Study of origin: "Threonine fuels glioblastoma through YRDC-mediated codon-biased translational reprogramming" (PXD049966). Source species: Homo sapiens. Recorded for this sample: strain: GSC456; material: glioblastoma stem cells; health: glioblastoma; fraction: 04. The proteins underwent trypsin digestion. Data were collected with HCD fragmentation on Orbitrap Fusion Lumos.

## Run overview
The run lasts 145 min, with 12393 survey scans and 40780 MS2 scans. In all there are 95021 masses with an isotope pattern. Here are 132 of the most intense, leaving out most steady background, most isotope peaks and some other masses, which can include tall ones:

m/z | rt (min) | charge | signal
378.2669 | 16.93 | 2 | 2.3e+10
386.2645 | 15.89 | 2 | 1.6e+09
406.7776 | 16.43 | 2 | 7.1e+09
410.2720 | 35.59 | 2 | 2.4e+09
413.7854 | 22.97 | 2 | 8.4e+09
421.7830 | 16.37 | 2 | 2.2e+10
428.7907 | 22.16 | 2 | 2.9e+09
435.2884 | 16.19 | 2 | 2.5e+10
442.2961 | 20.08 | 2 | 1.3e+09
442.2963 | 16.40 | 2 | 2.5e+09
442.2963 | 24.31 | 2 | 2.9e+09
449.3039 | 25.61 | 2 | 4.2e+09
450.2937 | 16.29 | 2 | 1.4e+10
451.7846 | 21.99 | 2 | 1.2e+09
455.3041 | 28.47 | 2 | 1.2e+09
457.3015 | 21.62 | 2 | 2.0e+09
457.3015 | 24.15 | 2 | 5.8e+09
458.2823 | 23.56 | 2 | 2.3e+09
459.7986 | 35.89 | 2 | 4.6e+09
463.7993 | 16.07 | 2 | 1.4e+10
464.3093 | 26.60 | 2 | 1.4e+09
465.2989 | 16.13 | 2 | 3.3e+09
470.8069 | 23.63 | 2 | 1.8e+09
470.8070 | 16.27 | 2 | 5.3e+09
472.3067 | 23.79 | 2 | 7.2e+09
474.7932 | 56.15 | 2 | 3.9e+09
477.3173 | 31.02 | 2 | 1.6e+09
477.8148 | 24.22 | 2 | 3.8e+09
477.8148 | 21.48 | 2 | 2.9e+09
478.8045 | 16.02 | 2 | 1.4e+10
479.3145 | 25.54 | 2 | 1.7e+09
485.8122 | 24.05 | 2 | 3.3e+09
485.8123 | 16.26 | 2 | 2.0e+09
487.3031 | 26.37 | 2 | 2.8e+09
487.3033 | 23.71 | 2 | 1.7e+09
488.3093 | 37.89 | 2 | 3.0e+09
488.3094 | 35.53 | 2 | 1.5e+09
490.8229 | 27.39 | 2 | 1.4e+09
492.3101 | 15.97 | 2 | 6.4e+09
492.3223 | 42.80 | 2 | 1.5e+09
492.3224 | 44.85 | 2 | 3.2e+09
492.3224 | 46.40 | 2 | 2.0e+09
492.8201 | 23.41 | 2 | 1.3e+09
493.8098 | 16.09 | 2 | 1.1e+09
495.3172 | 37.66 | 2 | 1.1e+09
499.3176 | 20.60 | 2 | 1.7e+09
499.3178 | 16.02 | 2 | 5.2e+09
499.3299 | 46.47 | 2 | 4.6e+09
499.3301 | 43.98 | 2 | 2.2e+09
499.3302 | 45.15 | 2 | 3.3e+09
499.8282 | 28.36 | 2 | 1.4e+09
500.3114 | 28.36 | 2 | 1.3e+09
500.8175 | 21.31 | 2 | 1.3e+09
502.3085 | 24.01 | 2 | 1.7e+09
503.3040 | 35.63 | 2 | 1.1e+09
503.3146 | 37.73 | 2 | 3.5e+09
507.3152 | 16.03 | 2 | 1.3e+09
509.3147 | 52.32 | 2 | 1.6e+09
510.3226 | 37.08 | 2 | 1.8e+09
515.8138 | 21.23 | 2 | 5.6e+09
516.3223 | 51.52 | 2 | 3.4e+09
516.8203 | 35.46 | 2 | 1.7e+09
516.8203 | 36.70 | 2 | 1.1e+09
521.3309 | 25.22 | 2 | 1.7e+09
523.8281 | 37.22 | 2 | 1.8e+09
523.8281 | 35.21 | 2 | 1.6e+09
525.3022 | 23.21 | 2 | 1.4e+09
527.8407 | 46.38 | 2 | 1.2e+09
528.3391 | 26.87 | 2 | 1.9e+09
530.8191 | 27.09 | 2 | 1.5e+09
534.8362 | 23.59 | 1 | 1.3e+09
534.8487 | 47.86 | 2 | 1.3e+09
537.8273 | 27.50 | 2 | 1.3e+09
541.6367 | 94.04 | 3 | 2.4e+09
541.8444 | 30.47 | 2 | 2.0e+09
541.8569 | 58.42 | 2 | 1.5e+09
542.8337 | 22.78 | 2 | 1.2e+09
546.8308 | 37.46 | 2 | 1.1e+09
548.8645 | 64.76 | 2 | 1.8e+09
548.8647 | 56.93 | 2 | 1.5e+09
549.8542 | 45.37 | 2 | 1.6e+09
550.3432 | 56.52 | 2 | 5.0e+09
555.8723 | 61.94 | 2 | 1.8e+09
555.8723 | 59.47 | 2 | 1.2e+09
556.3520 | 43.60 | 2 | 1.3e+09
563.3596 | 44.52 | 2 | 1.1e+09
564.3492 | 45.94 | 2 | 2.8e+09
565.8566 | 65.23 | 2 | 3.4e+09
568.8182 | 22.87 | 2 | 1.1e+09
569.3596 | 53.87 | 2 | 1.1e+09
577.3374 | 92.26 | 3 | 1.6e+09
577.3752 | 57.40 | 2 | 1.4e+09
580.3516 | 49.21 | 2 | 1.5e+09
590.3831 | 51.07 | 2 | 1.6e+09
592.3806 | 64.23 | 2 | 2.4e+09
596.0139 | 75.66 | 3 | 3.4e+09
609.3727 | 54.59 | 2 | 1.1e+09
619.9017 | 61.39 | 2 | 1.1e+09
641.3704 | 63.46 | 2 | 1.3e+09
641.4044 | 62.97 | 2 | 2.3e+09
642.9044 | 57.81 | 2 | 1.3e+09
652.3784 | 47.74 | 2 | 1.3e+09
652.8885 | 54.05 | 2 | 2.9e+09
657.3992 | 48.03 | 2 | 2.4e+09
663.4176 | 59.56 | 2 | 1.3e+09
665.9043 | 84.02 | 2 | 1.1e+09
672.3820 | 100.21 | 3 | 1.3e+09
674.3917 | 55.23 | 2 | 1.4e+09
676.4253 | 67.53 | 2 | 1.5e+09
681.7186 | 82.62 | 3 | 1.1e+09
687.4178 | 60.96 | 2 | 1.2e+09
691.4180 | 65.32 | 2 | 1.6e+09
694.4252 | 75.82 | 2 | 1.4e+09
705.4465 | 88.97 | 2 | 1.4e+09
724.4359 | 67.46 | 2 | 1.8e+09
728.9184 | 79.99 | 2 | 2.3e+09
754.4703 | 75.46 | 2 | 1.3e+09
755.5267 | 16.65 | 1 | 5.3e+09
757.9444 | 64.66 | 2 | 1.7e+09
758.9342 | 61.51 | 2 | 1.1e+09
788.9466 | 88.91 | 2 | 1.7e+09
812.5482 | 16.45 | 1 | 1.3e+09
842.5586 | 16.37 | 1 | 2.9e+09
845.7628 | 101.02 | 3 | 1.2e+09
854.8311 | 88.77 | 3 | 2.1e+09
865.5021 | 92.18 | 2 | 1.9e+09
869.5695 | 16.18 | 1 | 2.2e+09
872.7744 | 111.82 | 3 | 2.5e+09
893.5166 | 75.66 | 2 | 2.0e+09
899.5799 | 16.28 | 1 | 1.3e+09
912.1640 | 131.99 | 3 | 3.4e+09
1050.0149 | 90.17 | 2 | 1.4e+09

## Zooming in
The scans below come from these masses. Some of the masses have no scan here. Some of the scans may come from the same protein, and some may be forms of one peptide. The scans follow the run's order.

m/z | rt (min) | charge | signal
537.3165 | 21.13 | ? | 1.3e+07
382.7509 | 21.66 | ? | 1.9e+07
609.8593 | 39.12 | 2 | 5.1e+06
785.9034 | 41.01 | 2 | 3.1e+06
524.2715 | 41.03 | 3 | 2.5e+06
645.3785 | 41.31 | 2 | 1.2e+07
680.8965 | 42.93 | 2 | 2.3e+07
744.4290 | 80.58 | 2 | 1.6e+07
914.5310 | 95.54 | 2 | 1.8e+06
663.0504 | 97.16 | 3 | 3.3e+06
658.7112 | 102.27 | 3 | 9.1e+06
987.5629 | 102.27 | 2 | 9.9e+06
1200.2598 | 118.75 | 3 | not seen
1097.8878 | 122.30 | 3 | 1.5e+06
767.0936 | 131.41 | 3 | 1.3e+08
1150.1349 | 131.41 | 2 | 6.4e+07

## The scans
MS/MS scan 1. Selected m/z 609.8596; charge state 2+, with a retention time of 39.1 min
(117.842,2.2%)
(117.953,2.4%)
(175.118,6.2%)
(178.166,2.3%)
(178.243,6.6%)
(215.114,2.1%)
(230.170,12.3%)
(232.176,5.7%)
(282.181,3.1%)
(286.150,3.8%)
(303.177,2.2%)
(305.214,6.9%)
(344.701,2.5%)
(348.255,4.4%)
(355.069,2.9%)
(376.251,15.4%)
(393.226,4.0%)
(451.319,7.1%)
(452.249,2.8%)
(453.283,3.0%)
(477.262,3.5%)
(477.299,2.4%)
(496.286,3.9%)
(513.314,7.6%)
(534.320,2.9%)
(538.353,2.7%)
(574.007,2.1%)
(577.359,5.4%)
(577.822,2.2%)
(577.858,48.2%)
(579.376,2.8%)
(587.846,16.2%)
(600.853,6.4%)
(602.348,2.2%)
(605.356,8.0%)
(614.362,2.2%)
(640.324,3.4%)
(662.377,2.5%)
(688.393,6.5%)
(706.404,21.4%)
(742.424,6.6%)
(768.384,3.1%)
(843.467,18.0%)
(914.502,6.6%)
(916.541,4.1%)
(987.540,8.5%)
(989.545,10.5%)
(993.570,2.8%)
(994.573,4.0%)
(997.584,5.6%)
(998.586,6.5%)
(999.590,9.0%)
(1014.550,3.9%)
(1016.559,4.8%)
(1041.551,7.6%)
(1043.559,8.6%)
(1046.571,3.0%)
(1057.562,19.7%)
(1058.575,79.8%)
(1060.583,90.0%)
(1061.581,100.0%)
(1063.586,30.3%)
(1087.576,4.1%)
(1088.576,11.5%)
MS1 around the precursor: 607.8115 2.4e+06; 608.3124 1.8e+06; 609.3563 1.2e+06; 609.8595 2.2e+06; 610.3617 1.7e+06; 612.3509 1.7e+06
Best hit: [TMTpro]-ATGATPIAGR, firm
Protein: Small ribosomal subunit protein uS2B (RPSA2, A0A8I5KQE6) (or a close relative)
Assignments:
(117.842,2.2%) unknown
(117.953,2.4%) unknown
(175.118,6.2%) y1+
(178.166,2.3%) unknown
(178.243,6.6%) unknown
(215.114,2.1%) y2-NH3+
(230.170,12.3%) unknown
(232.176,5.7%) unknown
(282.181,3.1%) unknown
(286.150,3.8%) y3-NH3+
(303.177,2.2%) y3+
(305.214,6.9%) whole tag
(344.701,2.5%) unknown
(348.255,4.4%) a1+
(355.069,2.9%) unknown
(376.251,15.4%) b1+
(393.226,4.0%) unknown
(451.319,7.1%) unknown
(452.249,2.8%) unknown
(453.283,3.0%) unknown
(477.262,3.5%) unknown
(477.299,2.4%) b2+
(496.286,3.9%) y5-NH3+
(513.314,7.6%) y5+
(534.320,2.9%) b3+
(538.353,2.7%) unknown
(574.007,2.1%) unknown
(577.359,5.4%) a4+
(577.822,2.2%) unknown
(577.858,48.2%) unknown
(579.376,2.8%) unknown
(587.846,16.2%) unknown
(600.853,6.4%) p-H2O++
(602.348,2.2%) unknown
(605.356,8.0%) b4+
(614.362,2.2%) y6+
(640.324,3.4%) unknown
(662.377,2.5%) unknown
(688.393,6.5%) b5-H2O+
(706.404,21.4%) b5+
(742.424,6.6%) y8+
(768.384,3.1%) unknown
(843.467,18.0%) y9+
(914.502,6.6%) unknown
(916.541,4.1%) b7+
(987.540,8.5%) unknown
(989.545,10.5%) unknown
(993.570,2.8%) unknown
(994.573,4.0%) unknown
(997.584,5.6%) unknown
(998.586,6.5%) unknown
(999.590,9.0%) unknown
(1014.550,3.9%) unknown
(1016.559,4.8%) unknown
(1041.551,7.6%) unknown
(1043.559,8.6%) unknown
(1046.571,3.0%) unknown
(1057.562,19.7%) unknown
(1058.575,79.8%) unknown
(1060.583,90.0%) unknown
(1061.581,100.0%) unknown
(1063.586,30.3%) unknown
(1087.576,4.1%) unknown
(1088.576,11.5%) unknown

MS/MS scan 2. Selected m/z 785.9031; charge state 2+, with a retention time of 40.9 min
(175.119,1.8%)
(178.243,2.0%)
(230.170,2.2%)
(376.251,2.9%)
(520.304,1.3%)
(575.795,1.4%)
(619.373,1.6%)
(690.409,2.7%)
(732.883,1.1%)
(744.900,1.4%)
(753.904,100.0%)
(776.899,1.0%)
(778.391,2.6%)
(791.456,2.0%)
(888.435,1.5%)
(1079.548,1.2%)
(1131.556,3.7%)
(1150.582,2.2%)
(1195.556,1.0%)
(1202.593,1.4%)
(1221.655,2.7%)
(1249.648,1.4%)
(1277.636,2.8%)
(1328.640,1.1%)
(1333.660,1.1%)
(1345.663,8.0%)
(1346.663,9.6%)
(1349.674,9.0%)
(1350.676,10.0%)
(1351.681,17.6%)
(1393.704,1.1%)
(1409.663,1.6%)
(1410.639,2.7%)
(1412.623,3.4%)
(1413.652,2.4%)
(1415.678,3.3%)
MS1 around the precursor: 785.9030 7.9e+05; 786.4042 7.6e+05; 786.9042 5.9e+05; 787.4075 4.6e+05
Best hit: [TMTpro]-AGSVATC[Carbamidomethyl]QAVM[Oxidation]R, good
Protein: Pre-mRNA-processing factor 6 (PRPF6, O94906)
Assignments:
(175.119,1.8%) y1+
(178.243,2.0%) unknown
(230.170,2.2%) unknown
(376.251,2.9%) b1+
(520.304,1.3%) b3+
(575.795,1.4%) unknown
(619.373,1.6%) b4+
(690.409,2.7%) b5+
(732.883,1.1%) unknown
(744.900,1.4%) unknown
(753.904,100.0%) p-CH4SO++
(776.899,1.0%) p-H2O++
(778.391,2.6%) unknown
(791.456,2.0%) b6+
(888.435,1.5%) y8-CH4SO+
(1079.548,1.2%) b8+
(1131.556,3.7%) y11-CH4SO+
(1150.582,2.2%) b9+
(1195.556,1.0%) y11+
(1202.593,1.4%) unknown
(1221.655,2.7%) a10+
(1249.648,1.4%) b10+
(1277.636,2.8%) unknown
(1328.640,1.1%) unknown
(1333.660,1.1%) unknown
(1345.663,8.0%) unknown
(1346.663,9.6%) unknown
(1349.674,9.0%) unknown
(1350.676,10.0%) unknown
(1351.681,17.6%) unknown
(1393.704,1.1%) unknown
(1409.663,1.6%) unknown
(1410.639,2.7%) unknown
(1412.623,3.4%) unknown
(1413.652,2.4%) unknown
(1415.678,3.3%) unknown

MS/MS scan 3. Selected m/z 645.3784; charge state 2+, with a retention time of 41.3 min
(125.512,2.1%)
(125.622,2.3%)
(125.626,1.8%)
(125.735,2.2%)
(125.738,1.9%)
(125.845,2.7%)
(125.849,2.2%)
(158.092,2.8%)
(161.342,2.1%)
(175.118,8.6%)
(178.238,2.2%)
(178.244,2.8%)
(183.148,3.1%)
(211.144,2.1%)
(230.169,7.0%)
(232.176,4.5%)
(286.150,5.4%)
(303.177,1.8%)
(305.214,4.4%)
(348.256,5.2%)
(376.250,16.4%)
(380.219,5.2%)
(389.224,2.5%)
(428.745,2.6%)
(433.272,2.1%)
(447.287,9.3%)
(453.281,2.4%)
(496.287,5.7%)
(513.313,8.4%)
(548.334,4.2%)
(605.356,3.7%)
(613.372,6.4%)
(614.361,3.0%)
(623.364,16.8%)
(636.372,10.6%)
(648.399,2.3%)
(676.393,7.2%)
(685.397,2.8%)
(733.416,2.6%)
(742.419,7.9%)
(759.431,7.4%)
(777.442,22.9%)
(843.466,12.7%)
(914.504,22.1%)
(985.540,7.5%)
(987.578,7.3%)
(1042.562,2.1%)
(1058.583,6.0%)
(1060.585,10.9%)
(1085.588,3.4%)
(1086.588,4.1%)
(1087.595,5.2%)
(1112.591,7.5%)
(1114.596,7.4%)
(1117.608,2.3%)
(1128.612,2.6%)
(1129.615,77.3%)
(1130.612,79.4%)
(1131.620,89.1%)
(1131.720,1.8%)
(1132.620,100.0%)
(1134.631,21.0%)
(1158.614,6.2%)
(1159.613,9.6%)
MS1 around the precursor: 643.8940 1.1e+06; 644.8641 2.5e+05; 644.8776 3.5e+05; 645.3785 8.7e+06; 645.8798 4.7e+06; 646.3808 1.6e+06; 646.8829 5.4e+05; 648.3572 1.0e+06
Against scan 1, this peptide measures about 71.04 Da heavier. The peaks in common include scan 1's b1+, y1+, y3+, y5+, y6+, y8+ and y9+. Shifted by that mass: scan 1's b2+ to 548.334 (b3+ here), b3+ to 605.356 (b4+ here), b4+ to 676.393 (b5+ here), b5+ to 777.442 (b6+ here), b7+ to 987.578 (b8+ here).
Best hit: [TMTpro]-AATGATPIAGR, firm
Protein: Small ribosomal subunit protein uS2B (RPSA2, A0A8I5KQE6) (or a close relative)
Assignments:
(125.512,2.1%) unknown
(125.622,2.3%) unknown
(125.626,1.8%) unknown
(125.735,2.2%) unknown
(125.738,1.9%) unknown
(125.845,2.7%) unknown
(125.849,2.2%) unknown
(158.092,2.8%) y1-NH3+
(161.342,2.1%) unknown
(175.118,8.6%) y1+
(178.238,2.2%) unknown
(178.244,2.8%) unknown
(183.148,3.1%) unknown
(211.144,2.1%) unknown
(230.169,7.0%) unknown
(232.176,4.5%) unknown
(286.150,5.4%) y3-NH3+
(303.177,1.8%) y3+
(305.214,4.4%) whole tag
(348.256,5.2%) a1+
(376.250,16.4%) b1+
(380.219,5.2%) unknown
(389.224,2.5%) unknown
(428.745,2.6%) unknown
(433.272,2.1%) unknown
(447.287,9.3%) b2+
(453.281,2.4%) unknown
(496.287,5.7%) y5-NH3+
(513.313,8.4%) y5+
(548.334,4.2%) b3+
(605.356,3.7%) b4+
(613.372,6.4%) unknown
(614.361,3.0%) y6+
(623.364,16.8%) unknown
(636.372,10.6%) p-H2O++
(648.399,2.3%) a5+
(676.393,7.2%) b5+
(685.397,2.8%) y7+
(733.416,2.6%) unknown
(742.419,7.9%) y8+
(759.431,7.4%) b6-H2O+
(777.442,22.9%) b6+
(843.466,12.7%) y9+
(914.504,22.1%) y10+
(985.540,7.5%) unknown
(987.578,7.3%) b8+
(1042.562,2.1%) unknown
(1058.583,6.0%) unknown
(1060.585,10.9%) unknown
(1085.588,3.4%) unknown
(1086.588,4.1%) unknown
(1087.595,5.2%) unknown
(1112.591,7.5%) unknown
(1114.596,7.4%) unknown
(1117.608,2.3%) unknown
(1128.612,2.6%) unknown
(1129.615,77.3%) unknown
(1130.612,79.4%) unknown
(1131.620,89.1%) unknown
(1131.720,1.8%) unknown
(1132.620,100.0%) unknown
(1134.631,21.0%) unknown
(1158.614,6.2%) unknown
(1159.613,9.6%) unknown

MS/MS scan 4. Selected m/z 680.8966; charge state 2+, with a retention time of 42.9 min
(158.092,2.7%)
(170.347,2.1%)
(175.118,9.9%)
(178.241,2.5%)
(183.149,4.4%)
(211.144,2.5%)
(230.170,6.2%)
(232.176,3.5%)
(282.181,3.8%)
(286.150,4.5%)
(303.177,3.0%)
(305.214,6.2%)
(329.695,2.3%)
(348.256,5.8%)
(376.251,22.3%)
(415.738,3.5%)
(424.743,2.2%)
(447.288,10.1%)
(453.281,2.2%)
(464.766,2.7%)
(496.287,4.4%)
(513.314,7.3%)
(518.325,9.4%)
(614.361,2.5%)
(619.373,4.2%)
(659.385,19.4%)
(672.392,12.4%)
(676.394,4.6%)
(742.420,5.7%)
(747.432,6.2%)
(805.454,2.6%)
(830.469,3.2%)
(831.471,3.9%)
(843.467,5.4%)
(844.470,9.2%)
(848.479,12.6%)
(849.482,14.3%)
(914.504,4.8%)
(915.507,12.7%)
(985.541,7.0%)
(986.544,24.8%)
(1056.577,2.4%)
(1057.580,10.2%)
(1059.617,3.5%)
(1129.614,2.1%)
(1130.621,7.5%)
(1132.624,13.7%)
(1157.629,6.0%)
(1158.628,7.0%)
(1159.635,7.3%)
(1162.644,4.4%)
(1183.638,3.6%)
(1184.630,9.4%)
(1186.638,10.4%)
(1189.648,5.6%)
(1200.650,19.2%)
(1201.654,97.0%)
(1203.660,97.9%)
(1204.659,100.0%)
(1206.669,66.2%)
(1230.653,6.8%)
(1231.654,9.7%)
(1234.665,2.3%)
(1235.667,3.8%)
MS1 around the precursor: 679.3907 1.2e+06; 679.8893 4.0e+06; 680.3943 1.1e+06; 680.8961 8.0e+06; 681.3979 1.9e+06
Compared with scan 3, the neutral mass is about 71.04 Da heavier. The peaks in common include scan 3's b2+, y1+, y3+, y5+, y6+, y8+, y9+ and y10+. Moved by the same mass: scan 3's b3+ to 619.373 (b4+ here), b4+ to 676.394 (b5+ here), b5+ to 747.432 (b6+ here), b6+ to 848.479 (b7+ here).
Best hit: [TMTpro]-AAATGATPIAGR, firm
Protein: Small ribosomal subunit protein uS2B (RPSA2, A0A8I5KQE6) (or a close relative)
Assignments:
(158.092,2.7%) y1-NH3+
(170.347,2.1%) unknown
(175.118,9.9%) y1+
(178.241,2.5%) unknown
(183.149,4.4%) unknown
(211.144,2.5%) unknown
(230.170,6.2%) unknown
(232.176,3.5%) unknown
(282.181,3.8%) unknown
(286.150,4.5%) y3-NH3+
(303.177,3.0%) y3+
(305.214,6.2%) whole tag
(329.695,2.3%) unknown
(348.256,5.8%) a1+
(376.251,22.3%) b1+
(415.738,3.5%) unknown
(424.743,2.2%) unknown
(447.288,10.1%) b2+
(453.281,2.2%) unknown
(464.766,2.7%) unknown
(496.287,4.4%) y5-NH3+
(513.314,7.3%) y5+
(518.325,9.4%) b3+
(614.361,2.5%) y6+
(619.373,4.2%) b4+
(659.385,19.4%) unknown
(672.392,12.4%) unknown
(676.394,4.6%) b5+
(742.420,5.7%) y8+
(747.432,6.2%) b6+
(805.454,2.6%) unknown
(830.469,3.2%) b7-H2O+
(831.471,3.9%) unknown
(843.467,5.4%) y9+
(844.470,9.2%) unknown
(848.479,12.6%) b7+
(849.482,14.3%) unknown
(914.504,4.8%) y10+
(915.507,12.7%) unknown
(985.541,7.0%) y11+
(986.544,24.8%) unknown
(1056.577,2.4%) unknown
(1057.580,10.2%) unknown
(1059.617,3.5%) unknown
(1129.614,2.1%) unknown
(1130.621,7.5%) unknown
(1132.624,13.7%) unknown
(1157.629,6.0%) unknown
(1158.628,7.0%) unknown
(1159.635,7.3%) unknown
(1162.644,4.4%) unknown
(1183.638,3.6%) unknown
(1184.630,9.4%) unknown
(1186.638,10.4%) unknown
(1189.648,5.6%) unknown
(1200.650,19.2%) unknown
(1201.654,97.0%) unknown
(1203.660,97.9%) unknown
(1204.659,100.0%) unknown
(1206.669,66.2%) unknown
(1230.653,6.8%) unknown
(1231.654,9.7%) unknown
(1234.665,2.3%) unknown
(1235.667,3.8%) unknown

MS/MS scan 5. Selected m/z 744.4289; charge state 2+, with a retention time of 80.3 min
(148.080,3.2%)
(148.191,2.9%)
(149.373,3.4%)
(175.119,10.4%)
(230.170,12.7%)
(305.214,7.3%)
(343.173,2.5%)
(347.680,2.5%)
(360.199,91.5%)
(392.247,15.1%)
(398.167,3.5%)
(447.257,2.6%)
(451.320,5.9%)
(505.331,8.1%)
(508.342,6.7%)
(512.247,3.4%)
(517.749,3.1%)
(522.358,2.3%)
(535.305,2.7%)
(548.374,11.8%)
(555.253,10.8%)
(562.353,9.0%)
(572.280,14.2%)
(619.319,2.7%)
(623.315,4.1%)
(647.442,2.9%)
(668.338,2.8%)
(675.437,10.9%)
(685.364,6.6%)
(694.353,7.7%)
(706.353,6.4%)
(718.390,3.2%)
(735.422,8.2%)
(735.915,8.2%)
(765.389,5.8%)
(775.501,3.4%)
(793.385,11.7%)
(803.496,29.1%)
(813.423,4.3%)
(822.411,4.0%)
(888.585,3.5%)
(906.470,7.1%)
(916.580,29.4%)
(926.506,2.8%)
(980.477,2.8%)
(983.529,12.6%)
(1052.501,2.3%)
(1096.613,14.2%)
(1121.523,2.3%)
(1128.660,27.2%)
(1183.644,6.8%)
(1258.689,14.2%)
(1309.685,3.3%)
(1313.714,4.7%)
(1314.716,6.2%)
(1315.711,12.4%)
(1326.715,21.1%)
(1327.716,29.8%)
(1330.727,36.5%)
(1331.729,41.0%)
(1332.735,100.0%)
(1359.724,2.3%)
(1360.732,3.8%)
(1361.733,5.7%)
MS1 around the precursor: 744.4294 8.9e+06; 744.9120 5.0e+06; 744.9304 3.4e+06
Best hit: [TMTpro]-SLGLQLPDGQR, firm
Protein: Phosphoribosylformylglycinamidine synthase (PFAS, O15067)
Assignments:
(148.080,3.2%) unknown
(148.191,2.9%) unknown
(149.373,3.4%) unknown
(175.119,10.4%) y1+
(230.170,12.7%) unknown
(305.214,7.3%) whole tag
(343.173,2.5%) y3-NH3+
(347.680,2.5%) unknown
(360.199,91.5%) y3+
(392.247,15.1%) b1+
(398.167,3.5%) int PDGQ
(447.257,2.6%) unknown
(451.320,5.9%) unknown
(505.331,8.1%) b2+
(508.342,6.7%) unknown
(512.247,3.4%) unknown
(517.749,3.1%) unknown
(522.358,2.3%) unknown
(535.305,2.7%) unknown
(548.374,11.8%) unknown
(555.253,10.8%) y5-NH3+
(562.353,9.0%) b3+
(572.280,14.2%) y5+
(619.319,2.7%) unknown
(623.315,4.1%) unknown
(647.442,2.9%) a4+
(668.338,2.8%) y6-NH3+
(675.437,10.9%) b4+
(685.364,6.6%) y6+
(694.353,7.7%) unknown
(706.353,6.4%) unknown
(718.390,3.2%) unknown
(735.422,8.2%) p-H2O++
(735.915,8.2%) p-NH3++
(765.389,5.8%) unknown
(775.501,3.4%) a5+
(793.385,11.7%) unknown
(803.496,29.1%) b5+
(813.423,4.3%) y7+
(822.411,4.0%) unknown
(888.585,3.5%) a6+
(906.470,7.1%) unknown
(916.580,29.4%) b6+
(926.506,2.8%) y8+
(980.477,2.8%) unknown
(983.529,12.6%) y9+
(1052.501,2.3%) unknown
(1096.613,14.2%) y10+
(1121.523,2.3%) unknown
(1128.660,27.2%) b8+
(1183.644,6.8%) unknown
(1258.689,14.2%) unknown
(1309.685,3.3%) unknown
(1313.714,4.7%) unknown
(1314.716,6.2%) unknown
(1315.711,12.4%) unknown
(1326.715,21.1%) unknown
(1327.716,29.8%) unknown
(1330.727,36.5%) unknown
(1331.729,41.0%) unknown
(1332.735,100.0%) unknown
(1359.724,2.3%) unknown
(1360.732,3.8%) unknown
(1361.733,5.7%) unknown

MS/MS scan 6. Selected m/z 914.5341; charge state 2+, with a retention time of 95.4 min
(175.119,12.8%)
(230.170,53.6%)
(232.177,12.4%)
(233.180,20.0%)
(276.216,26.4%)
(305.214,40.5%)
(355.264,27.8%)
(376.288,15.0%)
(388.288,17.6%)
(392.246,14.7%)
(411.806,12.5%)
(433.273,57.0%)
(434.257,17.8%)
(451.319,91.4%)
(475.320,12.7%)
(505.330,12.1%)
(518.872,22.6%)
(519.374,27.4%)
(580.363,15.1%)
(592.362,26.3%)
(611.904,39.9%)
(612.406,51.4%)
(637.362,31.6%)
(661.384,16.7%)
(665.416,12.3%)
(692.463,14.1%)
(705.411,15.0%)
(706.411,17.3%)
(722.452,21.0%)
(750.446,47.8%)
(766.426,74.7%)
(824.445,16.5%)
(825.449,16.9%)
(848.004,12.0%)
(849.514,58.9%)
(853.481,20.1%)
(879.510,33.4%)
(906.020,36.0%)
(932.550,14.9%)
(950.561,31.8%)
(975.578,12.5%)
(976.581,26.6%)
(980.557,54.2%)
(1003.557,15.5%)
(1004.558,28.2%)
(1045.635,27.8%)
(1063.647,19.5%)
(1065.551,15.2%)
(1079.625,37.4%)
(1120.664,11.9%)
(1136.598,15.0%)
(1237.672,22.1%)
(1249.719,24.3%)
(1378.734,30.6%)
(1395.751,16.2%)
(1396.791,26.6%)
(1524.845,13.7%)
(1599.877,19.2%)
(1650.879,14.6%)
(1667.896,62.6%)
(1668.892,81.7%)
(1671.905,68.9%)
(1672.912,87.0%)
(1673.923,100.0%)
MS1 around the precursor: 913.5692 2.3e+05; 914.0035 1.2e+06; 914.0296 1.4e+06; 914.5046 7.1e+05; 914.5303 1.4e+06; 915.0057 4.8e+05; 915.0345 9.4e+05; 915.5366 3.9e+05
Best hit: no confident match

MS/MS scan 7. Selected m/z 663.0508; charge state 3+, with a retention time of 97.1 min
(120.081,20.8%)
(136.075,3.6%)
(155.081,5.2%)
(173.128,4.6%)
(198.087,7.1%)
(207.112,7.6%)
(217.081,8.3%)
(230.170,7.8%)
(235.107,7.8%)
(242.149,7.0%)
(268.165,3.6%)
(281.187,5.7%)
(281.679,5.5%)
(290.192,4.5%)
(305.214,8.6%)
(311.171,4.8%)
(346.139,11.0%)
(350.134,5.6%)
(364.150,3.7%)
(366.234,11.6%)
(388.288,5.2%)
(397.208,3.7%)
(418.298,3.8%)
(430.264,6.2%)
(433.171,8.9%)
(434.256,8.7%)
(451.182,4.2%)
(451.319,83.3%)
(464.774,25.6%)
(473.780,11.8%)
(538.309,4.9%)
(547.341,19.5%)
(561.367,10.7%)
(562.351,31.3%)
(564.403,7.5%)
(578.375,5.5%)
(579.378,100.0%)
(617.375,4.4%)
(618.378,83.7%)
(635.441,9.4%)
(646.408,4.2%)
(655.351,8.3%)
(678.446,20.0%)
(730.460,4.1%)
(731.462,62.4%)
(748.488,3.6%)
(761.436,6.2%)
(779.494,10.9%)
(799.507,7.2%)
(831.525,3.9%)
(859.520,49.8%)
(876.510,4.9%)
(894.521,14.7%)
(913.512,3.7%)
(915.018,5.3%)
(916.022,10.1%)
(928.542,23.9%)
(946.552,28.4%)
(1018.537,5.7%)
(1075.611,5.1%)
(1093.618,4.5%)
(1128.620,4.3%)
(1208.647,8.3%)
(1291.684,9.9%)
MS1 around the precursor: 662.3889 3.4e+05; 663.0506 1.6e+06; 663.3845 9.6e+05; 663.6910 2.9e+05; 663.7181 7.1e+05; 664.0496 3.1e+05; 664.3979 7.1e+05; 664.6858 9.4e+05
Best hit: [TMTpro]-ELALQSFDTVQK[TMTpro], firm
Protein: ATP-dependent DNA helicase DDX31 (DDX31, Q9H8H2)
Assignments:
(120.081,20.8%) imm(F)
(136.075,3.6%) unknown
(155.081,5.2%) unknown
(173.128,4.6%) unknown
(198.087,7.1%) unknown
(207.112,7.6%) int SF-CO
(217.081,8.3%) int DT
(230.170,7.8%) unknown
(235.107,7.8%) int SF
(242.149,7.0%) int LQ
(268.165,3.6%) unknown
(281.187,5.7%) unknown
(281.679,5.5%) y2-NH3++
(290.192,4.5%) y2++
(305.214,8.6%) whole tag
(311.171,4.8%) unknown
(346.139,11.0%) int FDT-H2O
(350.134,5.6%) int SFD
(364.150,3.7%) int FDT
(366.234,11.6%) unknown
(388.288,5.2%) unknown
(397.208,3.7%) unknown
(418.298,3.8%) unknown
(430.264,6.2%) unknown
(433.171,8.9%) unknown
(434.256,8.7%) b1+
(451.182,4.2%) int SFDT
(451.319,83.3%) y1+
(464.774,25.6%) unknown
(473.780,11.8%) unknown
(538.309,4.9%) unknown
(547.341,19.5%) b2+
(561.367,10.7%) y2-H2O+
(562.351,31.3%) y2-NH3+
(564.403,7.5%) unknown
(578.375,5.5%) unknown
(579.378,100.0%) y2+
(617.375,4.4%) unknown
(618.378,83.7%) b3+
(635.441,9.4%) unknown
(646.408,4.2%) unknown
(655.351,8.3%) unknown
(678.446,20.0%) y3+
(730.460,4.1%) unknown
(731.462,62.4%) b4+
(748.488,3.6%) unknown
(761.436,6.2%) unknown
(779.494,10.9%) y4+
(799.507,7.2%) unknown
(831.525,3.9%) a5+
(859.520,49.8%) b5+
(876.510,4.9%) y5-H2O+
(894.521,14.7%) y5+
(913.512,3.7%) unknown
(915.018,5.3%) unknown
(916.022,10.1%) unknown
(928.542,23.9%) b6-H2O+
(946.552,28.4%) b6+
(1018.537,5.7%) unknown
(1075.611,5.1%) b7-H2O+
(1093.618,4.5%) b7+
(1128.620,4.3%) y7+
(1208.647,8.3%) b8+
(1291.684,9.9%) b9-H2O+

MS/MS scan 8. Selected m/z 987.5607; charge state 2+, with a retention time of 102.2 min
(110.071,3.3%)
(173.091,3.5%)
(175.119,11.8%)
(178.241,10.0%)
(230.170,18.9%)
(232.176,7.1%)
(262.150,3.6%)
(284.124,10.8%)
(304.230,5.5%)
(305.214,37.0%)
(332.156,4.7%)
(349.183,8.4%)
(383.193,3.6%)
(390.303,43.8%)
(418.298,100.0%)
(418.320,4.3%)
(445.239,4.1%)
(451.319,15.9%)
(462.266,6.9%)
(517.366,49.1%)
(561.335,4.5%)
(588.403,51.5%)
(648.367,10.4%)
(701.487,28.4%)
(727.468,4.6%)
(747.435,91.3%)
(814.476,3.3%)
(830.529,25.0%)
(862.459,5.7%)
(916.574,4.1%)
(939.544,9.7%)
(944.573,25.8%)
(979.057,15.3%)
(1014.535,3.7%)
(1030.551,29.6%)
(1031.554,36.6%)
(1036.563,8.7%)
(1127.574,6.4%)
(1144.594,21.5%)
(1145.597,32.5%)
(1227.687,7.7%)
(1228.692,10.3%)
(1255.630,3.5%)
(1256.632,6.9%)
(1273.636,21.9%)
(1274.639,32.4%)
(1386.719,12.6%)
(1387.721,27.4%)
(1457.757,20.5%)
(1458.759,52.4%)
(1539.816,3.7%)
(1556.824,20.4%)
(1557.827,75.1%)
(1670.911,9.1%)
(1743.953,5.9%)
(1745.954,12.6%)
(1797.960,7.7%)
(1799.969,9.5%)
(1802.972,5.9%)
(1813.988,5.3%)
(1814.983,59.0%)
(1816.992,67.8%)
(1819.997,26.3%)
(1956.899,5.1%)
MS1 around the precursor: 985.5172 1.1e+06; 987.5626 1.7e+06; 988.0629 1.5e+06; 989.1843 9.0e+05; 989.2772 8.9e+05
Best hit: [TMTpro]-IVAIENPADVSVISSR, firm
Protein: Small ribosomal subunit protein uS2B (RPSA2, A0A8I5KQE6) (or a close relative)
Assignments:
(110.071,3.3%) unknown
(173.091,3.5%) unknown
(175.119,11.8%) y1+
(178.241,10.0%) unknown
(230.170,18.9%) unknown
(232.176,7.1%) unknown
(262.150,3.6%) y2+
(284.124,10.8%) int PAD
(304.230,5.5%) unknown
(305.214,37.0%) whole tag
(332.156,4.7%) y3-NH3+
(349.183,8.4%) y3+
(383.193,3.6%) int PADV
(390.303,43.8%) a1+
(418.298,100.0%) b1+
(418.320,4.3%) unknown
(445.239,4.1%) y4-NH3+
(451.319,15.9%) unknown
(462.266,6.9%) y4+
(517.366,49.1%) b2+
(561.335,4.5%) y5+
(588.403,51.5%) b3+
(648.367,10.4%) y6+
(701.487,28.4%) b4+
(727.468,4.6%) unknown
(747.435,91.3%) y7+
(814.476,3.3%) unknown
(830.529,25.0%) b5+
(862.459,5.7%) y8+
(916.574,4.1%) a6+
(939.544,9.7%) unknown
(944.573,25.8%) b6+
(979.057,15.3%) p-NH3++
(1014.535,3.7%) unknown
(1030.551,29.6%) y10+
(1031.554,36.6%) y10+ M+1
(1036.563,8.7%) unknown
(1127.574,6.4%) y11-NH3+
(1144.594,21.5%) y11+
(1145.597,32.5%) unknown
(1227.687,7.7%) b9+
(1228.692,10.3%) b9+ M+1
(1255.630,3.5%) y12-H2O+
(1256.632,6.9%) unknown
(1273.636,21.9%) y12+
(1274.639,32.4%) y12+ M+1
(1386.719,12.6%) y13+
(1387.721,27.4%) unknown
(1457.757,20.5%) y14+
(1458.759,52.4%) unknown
(1539.816,3.7%) unknown
(1556.824,20.4%) y15+
(1557.827,75.1%) unknown
(1670.911,9.1%) unknown
(1743.953,5.9%) unknown
(1745.954,12.6%) unknown
(1797.960,7.7%) unknown
(1799.969,9.5%) unknown
(1802.972,5.9%) unknown
(1813.988,5.3%) unknown
(1814.983,59.0%) unknown
(1816.992,67.8%) unknown
(1819.997,26.3%) unknown
(1956.899,5.1%) unknown

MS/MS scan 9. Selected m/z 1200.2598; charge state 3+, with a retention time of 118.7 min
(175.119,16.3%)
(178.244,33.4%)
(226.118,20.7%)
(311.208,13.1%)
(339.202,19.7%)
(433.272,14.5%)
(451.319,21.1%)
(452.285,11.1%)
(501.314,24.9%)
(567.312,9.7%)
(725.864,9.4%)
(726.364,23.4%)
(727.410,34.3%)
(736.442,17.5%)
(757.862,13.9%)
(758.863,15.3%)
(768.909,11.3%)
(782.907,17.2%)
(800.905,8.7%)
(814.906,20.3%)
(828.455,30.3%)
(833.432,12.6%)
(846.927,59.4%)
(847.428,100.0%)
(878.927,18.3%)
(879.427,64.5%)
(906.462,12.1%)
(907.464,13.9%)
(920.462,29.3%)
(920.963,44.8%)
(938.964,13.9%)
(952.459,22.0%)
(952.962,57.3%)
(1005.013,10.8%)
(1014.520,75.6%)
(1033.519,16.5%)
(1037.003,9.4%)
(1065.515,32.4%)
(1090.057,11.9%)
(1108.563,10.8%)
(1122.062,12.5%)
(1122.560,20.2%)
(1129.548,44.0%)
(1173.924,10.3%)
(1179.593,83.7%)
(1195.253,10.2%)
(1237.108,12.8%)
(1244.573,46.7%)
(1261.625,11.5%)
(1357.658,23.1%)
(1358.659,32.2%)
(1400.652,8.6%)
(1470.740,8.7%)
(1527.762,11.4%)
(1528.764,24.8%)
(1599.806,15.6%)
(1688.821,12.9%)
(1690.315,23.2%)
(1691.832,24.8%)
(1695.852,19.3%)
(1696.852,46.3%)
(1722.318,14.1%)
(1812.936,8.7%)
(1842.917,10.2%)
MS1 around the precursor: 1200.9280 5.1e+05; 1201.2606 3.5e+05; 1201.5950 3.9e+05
Best hit: [TMTpro]-QFRPPM[Oxidation]GGYC[Carbamidomethyl]IEFPAGLIDDGETPEAAALR, firm
Protein: ADP-sugar pyrophosphatase (NUDT5, Q9UKK9)
Assignments:
(175.119,16.3%) y1+
(178.244,33.4%) unknown
(226.118,20.7%) int PAG
(311.208,13.1%) unknown
(339.202,19.7%) int PAGL
(433.272,14.5%) b1+
(451.319,21.1%) unknown
(452.285,11.1%) int PAGLI
(501.314,24.9%) y5+
(567.312,9.7%) int PAGLID
(725.864,9.4%) unknown
(726.364,23.4%) unknown
(727.410,34.3%) y7+
(736.442,17.5%) b3+
(757.862,13.9%) b10++
(758.863,15.3%) unknown
(768.909,11.3%) unknown
(782.907,17.2%) unknown
(800.905,8.7%) unknown
(814.906,20.3%) unknown
(828.455,30.3%) y8+
(833.432,12.6%) unknown
(846.927,59.4%) unknown
(847.428,100.0%) unknown
(878.927,18.3%) b12++
(879.427,64.5%) unknown
(906.462,12.1%) unknown
(907.464,13.9%) unknown
(920.462,29.3%) unknown
(920.963,44.8%) unknown
(938.964,13.9%) unknown
(952.459,22.0%) b13++
(952.962,57.3%) unknown
(1005.013,10.8%) unknown
(1014.520,75.6%) y10+
(1033.519,16.5%) unknown
(1037.003,9.4%) unknown
(1065.515,32.4%) unknown
(1090.057,11.9%) unknown
(1108.563,10.8%) unknown
(1122.062,12.5%) unknown
(1122.560,20.2%) unknown
(1129.548,44.0%) y11+
(1173.924,10.3%) unknown
(1179.593,83.7%) unknown
(1195.253,10.2%) unknown
(1237.108,12.8%) unknown
(1244.573,46.7%) y12+
(1261.625,11.5%) unknown
(1357.658,23.1%) y13+
(1358.659,32.2%) y13+ M+1
(1400.652,8.6%) unknown
(1470.740,8.7%) y14+
(1527.762,11.4%) y15+
(1528.764,24.8%) unknown
(1599.806,15.6%) unknown
(1688.821,12.9%) unknown
(1690.315,23.2%) unknown
(1691.832,24.8%) unknown
(1695.852,19.3%) y17+
(1696.852,46.3%) unknown
(1722.318,14.1%) unknown
(1812.936,8.7%) unknown
(1842.917,10.2%) y18+

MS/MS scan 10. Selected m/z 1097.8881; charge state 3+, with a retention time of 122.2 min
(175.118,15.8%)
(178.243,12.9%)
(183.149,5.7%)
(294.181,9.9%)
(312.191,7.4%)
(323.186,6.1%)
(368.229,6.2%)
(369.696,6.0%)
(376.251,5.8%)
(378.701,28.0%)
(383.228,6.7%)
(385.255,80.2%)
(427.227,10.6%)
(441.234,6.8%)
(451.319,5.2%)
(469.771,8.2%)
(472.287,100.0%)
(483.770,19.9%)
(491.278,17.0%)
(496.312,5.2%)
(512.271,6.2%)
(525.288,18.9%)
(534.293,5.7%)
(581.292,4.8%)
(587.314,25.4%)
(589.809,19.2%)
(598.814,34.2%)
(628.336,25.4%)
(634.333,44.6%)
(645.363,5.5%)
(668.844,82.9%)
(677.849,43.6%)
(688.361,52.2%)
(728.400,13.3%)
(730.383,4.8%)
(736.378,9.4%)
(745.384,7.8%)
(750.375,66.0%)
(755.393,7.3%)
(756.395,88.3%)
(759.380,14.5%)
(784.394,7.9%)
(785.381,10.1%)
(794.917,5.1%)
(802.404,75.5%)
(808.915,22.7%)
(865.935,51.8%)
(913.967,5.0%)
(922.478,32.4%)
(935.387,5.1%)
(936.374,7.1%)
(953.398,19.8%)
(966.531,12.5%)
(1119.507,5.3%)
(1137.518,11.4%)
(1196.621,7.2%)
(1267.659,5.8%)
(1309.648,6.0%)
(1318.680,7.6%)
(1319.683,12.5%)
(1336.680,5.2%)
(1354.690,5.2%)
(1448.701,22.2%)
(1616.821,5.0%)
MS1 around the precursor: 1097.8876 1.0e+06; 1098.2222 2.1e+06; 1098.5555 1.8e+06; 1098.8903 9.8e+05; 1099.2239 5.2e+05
Best hit: [TMTpro]-ADHQPLTEASYVNLPTIALC[Trioxidation]NTDSPLR, good
Protein: Small ribosomal subunit protein uS2B (RPSA2, A0A8I5KQE6) (or a close relative)
Assignments:
(175.118,15.8%) y1+
(178.243,12.9%) unknown
(183.149,5.7%) unknown
(294.181,9.9%) int PLT-H2O
(312.191,7.4%) int PLT
(323.186,6.1%) unknown
(368.229,6.2%) y3-NH3+
(369.696,6.0%) b4-H2O++
(376.251,5.8%) b1+
(378.701,28.0%) b4++
(383.228,6.7%) int PTIA
(385.255,80.2%) y3+
(427.227,10.6%) b5++
(441.234,6.8%) int PLTE
(451.319,5.2%) unknown
(469.771,8.2%) unknown
(472.287,100.0%) y4+
(483.770,19.9%) b6++
(491.278,17.0%) b2+
(496.312,5.2%) int PTIAL
(512.271,6.2%) int PLTEA
(525.288,18.9%) b7-H2O++
(534.293,5.7%) b7++
(581.292,4.8%) unknown
(587.314,25.4%) y5+
(589.809,19.2%) b8-H2O++
(598.814,34.2%) b8++
(628.336,25.4%) b3+
(634.333,44.6%) b9++
(645.363,5.5%) unknown
(668.844,82.9%) b10-H2O++
(677.849,43.6%) b10++
(688.361,52.2%) y6+
(728.400,13.3%) a4+
(730.383,4.8%) unknown
(736.378,9.4%) unknown
(745.384,7.8%) unknown
(750.375,66.0%) b11-H2O++
(755.393,7.3%) unknown
(756.395,88.3%) b4+
(759.380,14.5%) b11++
(784.394,7.9%) y7-H2O+
(785.381,10.1%) y7-NH3+
(794.917,5.1%) unknown
(802.404,75.5%) y7+
(808.915,22.7%) b12++
(865.935,51.8%) b13++
(913.967,5.0%) b14-NH3++
(922.478,32.4%) b14++
(935.387,5.1%) y8-H2O+
(936.374,7.1%) y8-NH3+
(953.398,19.8%) y8+
(966.531,12.5%) b6+
(1119.507,5.3%) y10-H2O+
(1137.518,11.4%) y10+
(1196.621,7.2%) b8+
(1267.659,5.8%) b9+
(1309.648,6.0%) unknown
(1318.680,7.6%) unknown
(1319.683,12.5%) unknown
(1336.680,5.2%) b10-H2O+
(1354.690,5.2%) b10+
(1448.701,22.2%) y13+
(1616.821,5.0%) b12+

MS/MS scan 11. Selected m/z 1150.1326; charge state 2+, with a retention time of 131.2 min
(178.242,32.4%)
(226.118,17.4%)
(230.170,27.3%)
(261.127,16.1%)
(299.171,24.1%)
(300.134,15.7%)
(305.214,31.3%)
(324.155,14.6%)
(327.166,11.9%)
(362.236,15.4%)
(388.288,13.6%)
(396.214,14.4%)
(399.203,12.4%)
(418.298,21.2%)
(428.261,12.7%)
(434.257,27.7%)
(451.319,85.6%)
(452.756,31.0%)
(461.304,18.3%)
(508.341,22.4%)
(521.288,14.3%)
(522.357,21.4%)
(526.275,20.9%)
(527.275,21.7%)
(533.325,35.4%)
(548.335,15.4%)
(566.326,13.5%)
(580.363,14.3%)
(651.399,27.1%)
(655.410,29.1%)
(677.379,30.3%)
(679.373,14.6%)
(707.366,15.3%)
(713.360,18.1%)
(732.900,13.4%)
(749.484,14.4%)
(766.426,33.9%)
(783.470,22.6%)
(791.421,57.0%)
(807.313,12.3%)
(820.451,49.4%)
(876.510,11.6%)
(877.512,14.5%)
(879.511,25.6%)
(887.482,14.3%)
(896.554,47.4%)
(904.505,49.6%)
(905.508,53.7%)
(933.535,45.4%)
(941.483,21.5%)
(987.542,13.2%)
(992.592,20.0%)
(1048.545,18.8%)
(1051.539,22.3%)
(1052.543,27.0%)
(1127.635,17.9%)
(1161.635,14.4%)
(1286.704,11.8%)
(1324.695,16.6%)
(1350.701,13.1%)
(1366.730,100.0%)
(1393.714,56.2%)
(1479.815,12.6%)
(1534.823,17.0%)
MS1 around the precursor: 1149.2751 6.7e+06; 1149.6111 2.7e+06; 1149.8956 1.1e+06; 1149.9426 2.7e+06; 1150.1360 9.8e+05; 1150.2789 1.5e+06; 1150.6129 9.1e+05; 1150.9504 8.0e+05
Best hit: [TMTpro]-ESWLLPGSNDLLLEVGPR, good
Protein: Phosphoribosylformylglycinamidine synthase (PFAS, O15067)
Assignments:
(178.242,32.4%) unknown
(226.118,17.4%) unknown
(230.170,27.3%) unknown
(261.127,16.1%) unknown
(299.171,24.1%) unknown
(300.134,15.7%) unknown
(305.214,31.3%) whole tag
(324.155,14.6%) unknown
(327.166,11.9%) unknown
(362.236,15.4%) unknown
(388.288,13.6%) unknown
(396.214,14.4%) unknown
(399.203,12.4%) unknown
(418.298,21.2%) unknown
(428.261,12.7%) y4+
(434.257,27.7%) b1+
(451.319,85.6%) unknown
(452.756,31.0%) unknown
(461.304,18.3%) unknown
(508.341,22.4%) unknown
(521.288,14.3%) b2+
(522.357,21.4%) unknown
(526.275,20.9%) unknown
(527.275,21.7%) unknown
(533.325,35.4%) unknown
(548.335,15.4%) unknown
(566.326,13.5%) unknown
(580.363,14.3%) unknown
(651.399,27.1%) unknown
(655.410,29.1%) unknown
(677.379,30.3%) unknown
(679.373,14.6%) a3+
(707.366,15.3%) b3+
(713.360,18.1%) unknown
(732.900,13.4%) unknown
(749.484,14.4%) unknown
(766.426,33.9%) unknown
(783.470,22.6%) y7+
(791.421,57.0%) unknown
(807.313,12.3%) unknown
(820.451,49.4%) b4+
(876.510,11.6%) unknown
(877.512,14.5%) unknown
(879.511,25.6%) unknown
(887.482,14.3%) unknown
(896.554,47.4%) y8+
(904.505,49.6%) unknown
(905.508,53.7%) unknown
(933.535,45.4%) b5+
(941.483,21.5%) unknown
(987.542,13.2%) unknown
(992.592,20.0%) unknown
(1048.545,18.8%) unknown
(1051.539,22.3%) unknown
(1052.543,27.0%) unknown
(1127.635,17.9%) unknown
(1161.635,14.4%) unknown
(1286.704,11.8%) unknown
(1324.695,16.6%) unknown
(1350.701,13.1%) unknown
(1366.730,100.0%) y13+
(1393.714,56.2%) unknown
(1479.815,12.6%) y14+
(1534.823,17.0%) unknown

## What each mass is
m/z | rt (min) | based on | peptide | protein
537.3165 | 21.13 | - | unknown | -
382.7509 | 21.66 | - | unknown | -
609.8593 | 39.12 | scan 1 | [TMTpro]-ATGATPIAGR | RPSA2 (or a close relative)
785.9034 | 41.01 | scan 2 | [TMTpro]-AGSVATC[Carbamidomethyl]QAVM[Oxidation]R | PRPF6
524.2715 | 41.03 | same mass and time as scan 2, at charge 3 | [TMTpro]-AGSVATC[Carbamidomethyl]QAVM[Oxidation]R | PRPF6
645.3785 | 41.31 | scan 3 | [TMTpro]-AATGATPIAGR | RPSA2 (or a close relative)
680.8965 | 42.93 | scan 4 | [TMTpro]-AAATGATPIAGR | RPSA2 (or a close relative)
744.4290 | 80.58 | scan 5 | [TMTpro]-SLGLQLPDGQR | PFAS
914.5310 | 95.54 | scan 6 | unknown | -
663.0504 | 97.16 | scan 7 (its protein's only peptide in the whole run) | [TMTpro]-ELALQSFDTVQK[TMTpro] | DDX31 (rests on one peptide)
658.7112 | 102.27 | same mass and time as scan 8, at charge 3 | [TMTpro]-IVAIENPADVSVISSR | RPSA2 (or a close relative)
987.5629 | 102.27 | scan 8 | [TMTpro]-IVAIENPADVSVISSR | RPSA2 (or a close relative)
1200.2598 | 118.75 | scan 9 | [TMTpro]-QFRPPM[Oxidation]GGYC[Carbamidomethyl]IEFPAGLIDDGETPEAAALR | NUDT5
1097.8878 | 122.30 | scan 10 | [TMTpro]-ADHQPLTEASYVNLPTIALC[Trioxidation]NTDSPLR | RPSA2 (or a close relative)
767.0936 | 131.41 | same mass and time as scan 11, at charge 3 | [TMTpro]-ESWLLPGSNDLLLEVGPR | PFAS
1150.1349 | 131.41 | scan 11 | [TMTpro]-ESWLLPGSNDLLLEVGPR | PFAS

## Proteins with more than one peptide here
- Scans 1, 3, 4, 8 and 10: 5 peptides of Small ribosomal subunit protein uS2B (RPSA2, A0A8I5KQE6). These scans cover residues 65-80, 91-102 and 129-155 of its 295 residues. Each could also come from a close relative.
- Scans 5 and 11: 2 peptides of Phosphoribosylformylglycinamidine synthase (PFAS, O15067). These scans cover residues 76-93 and 407-417 of its 1338 residues.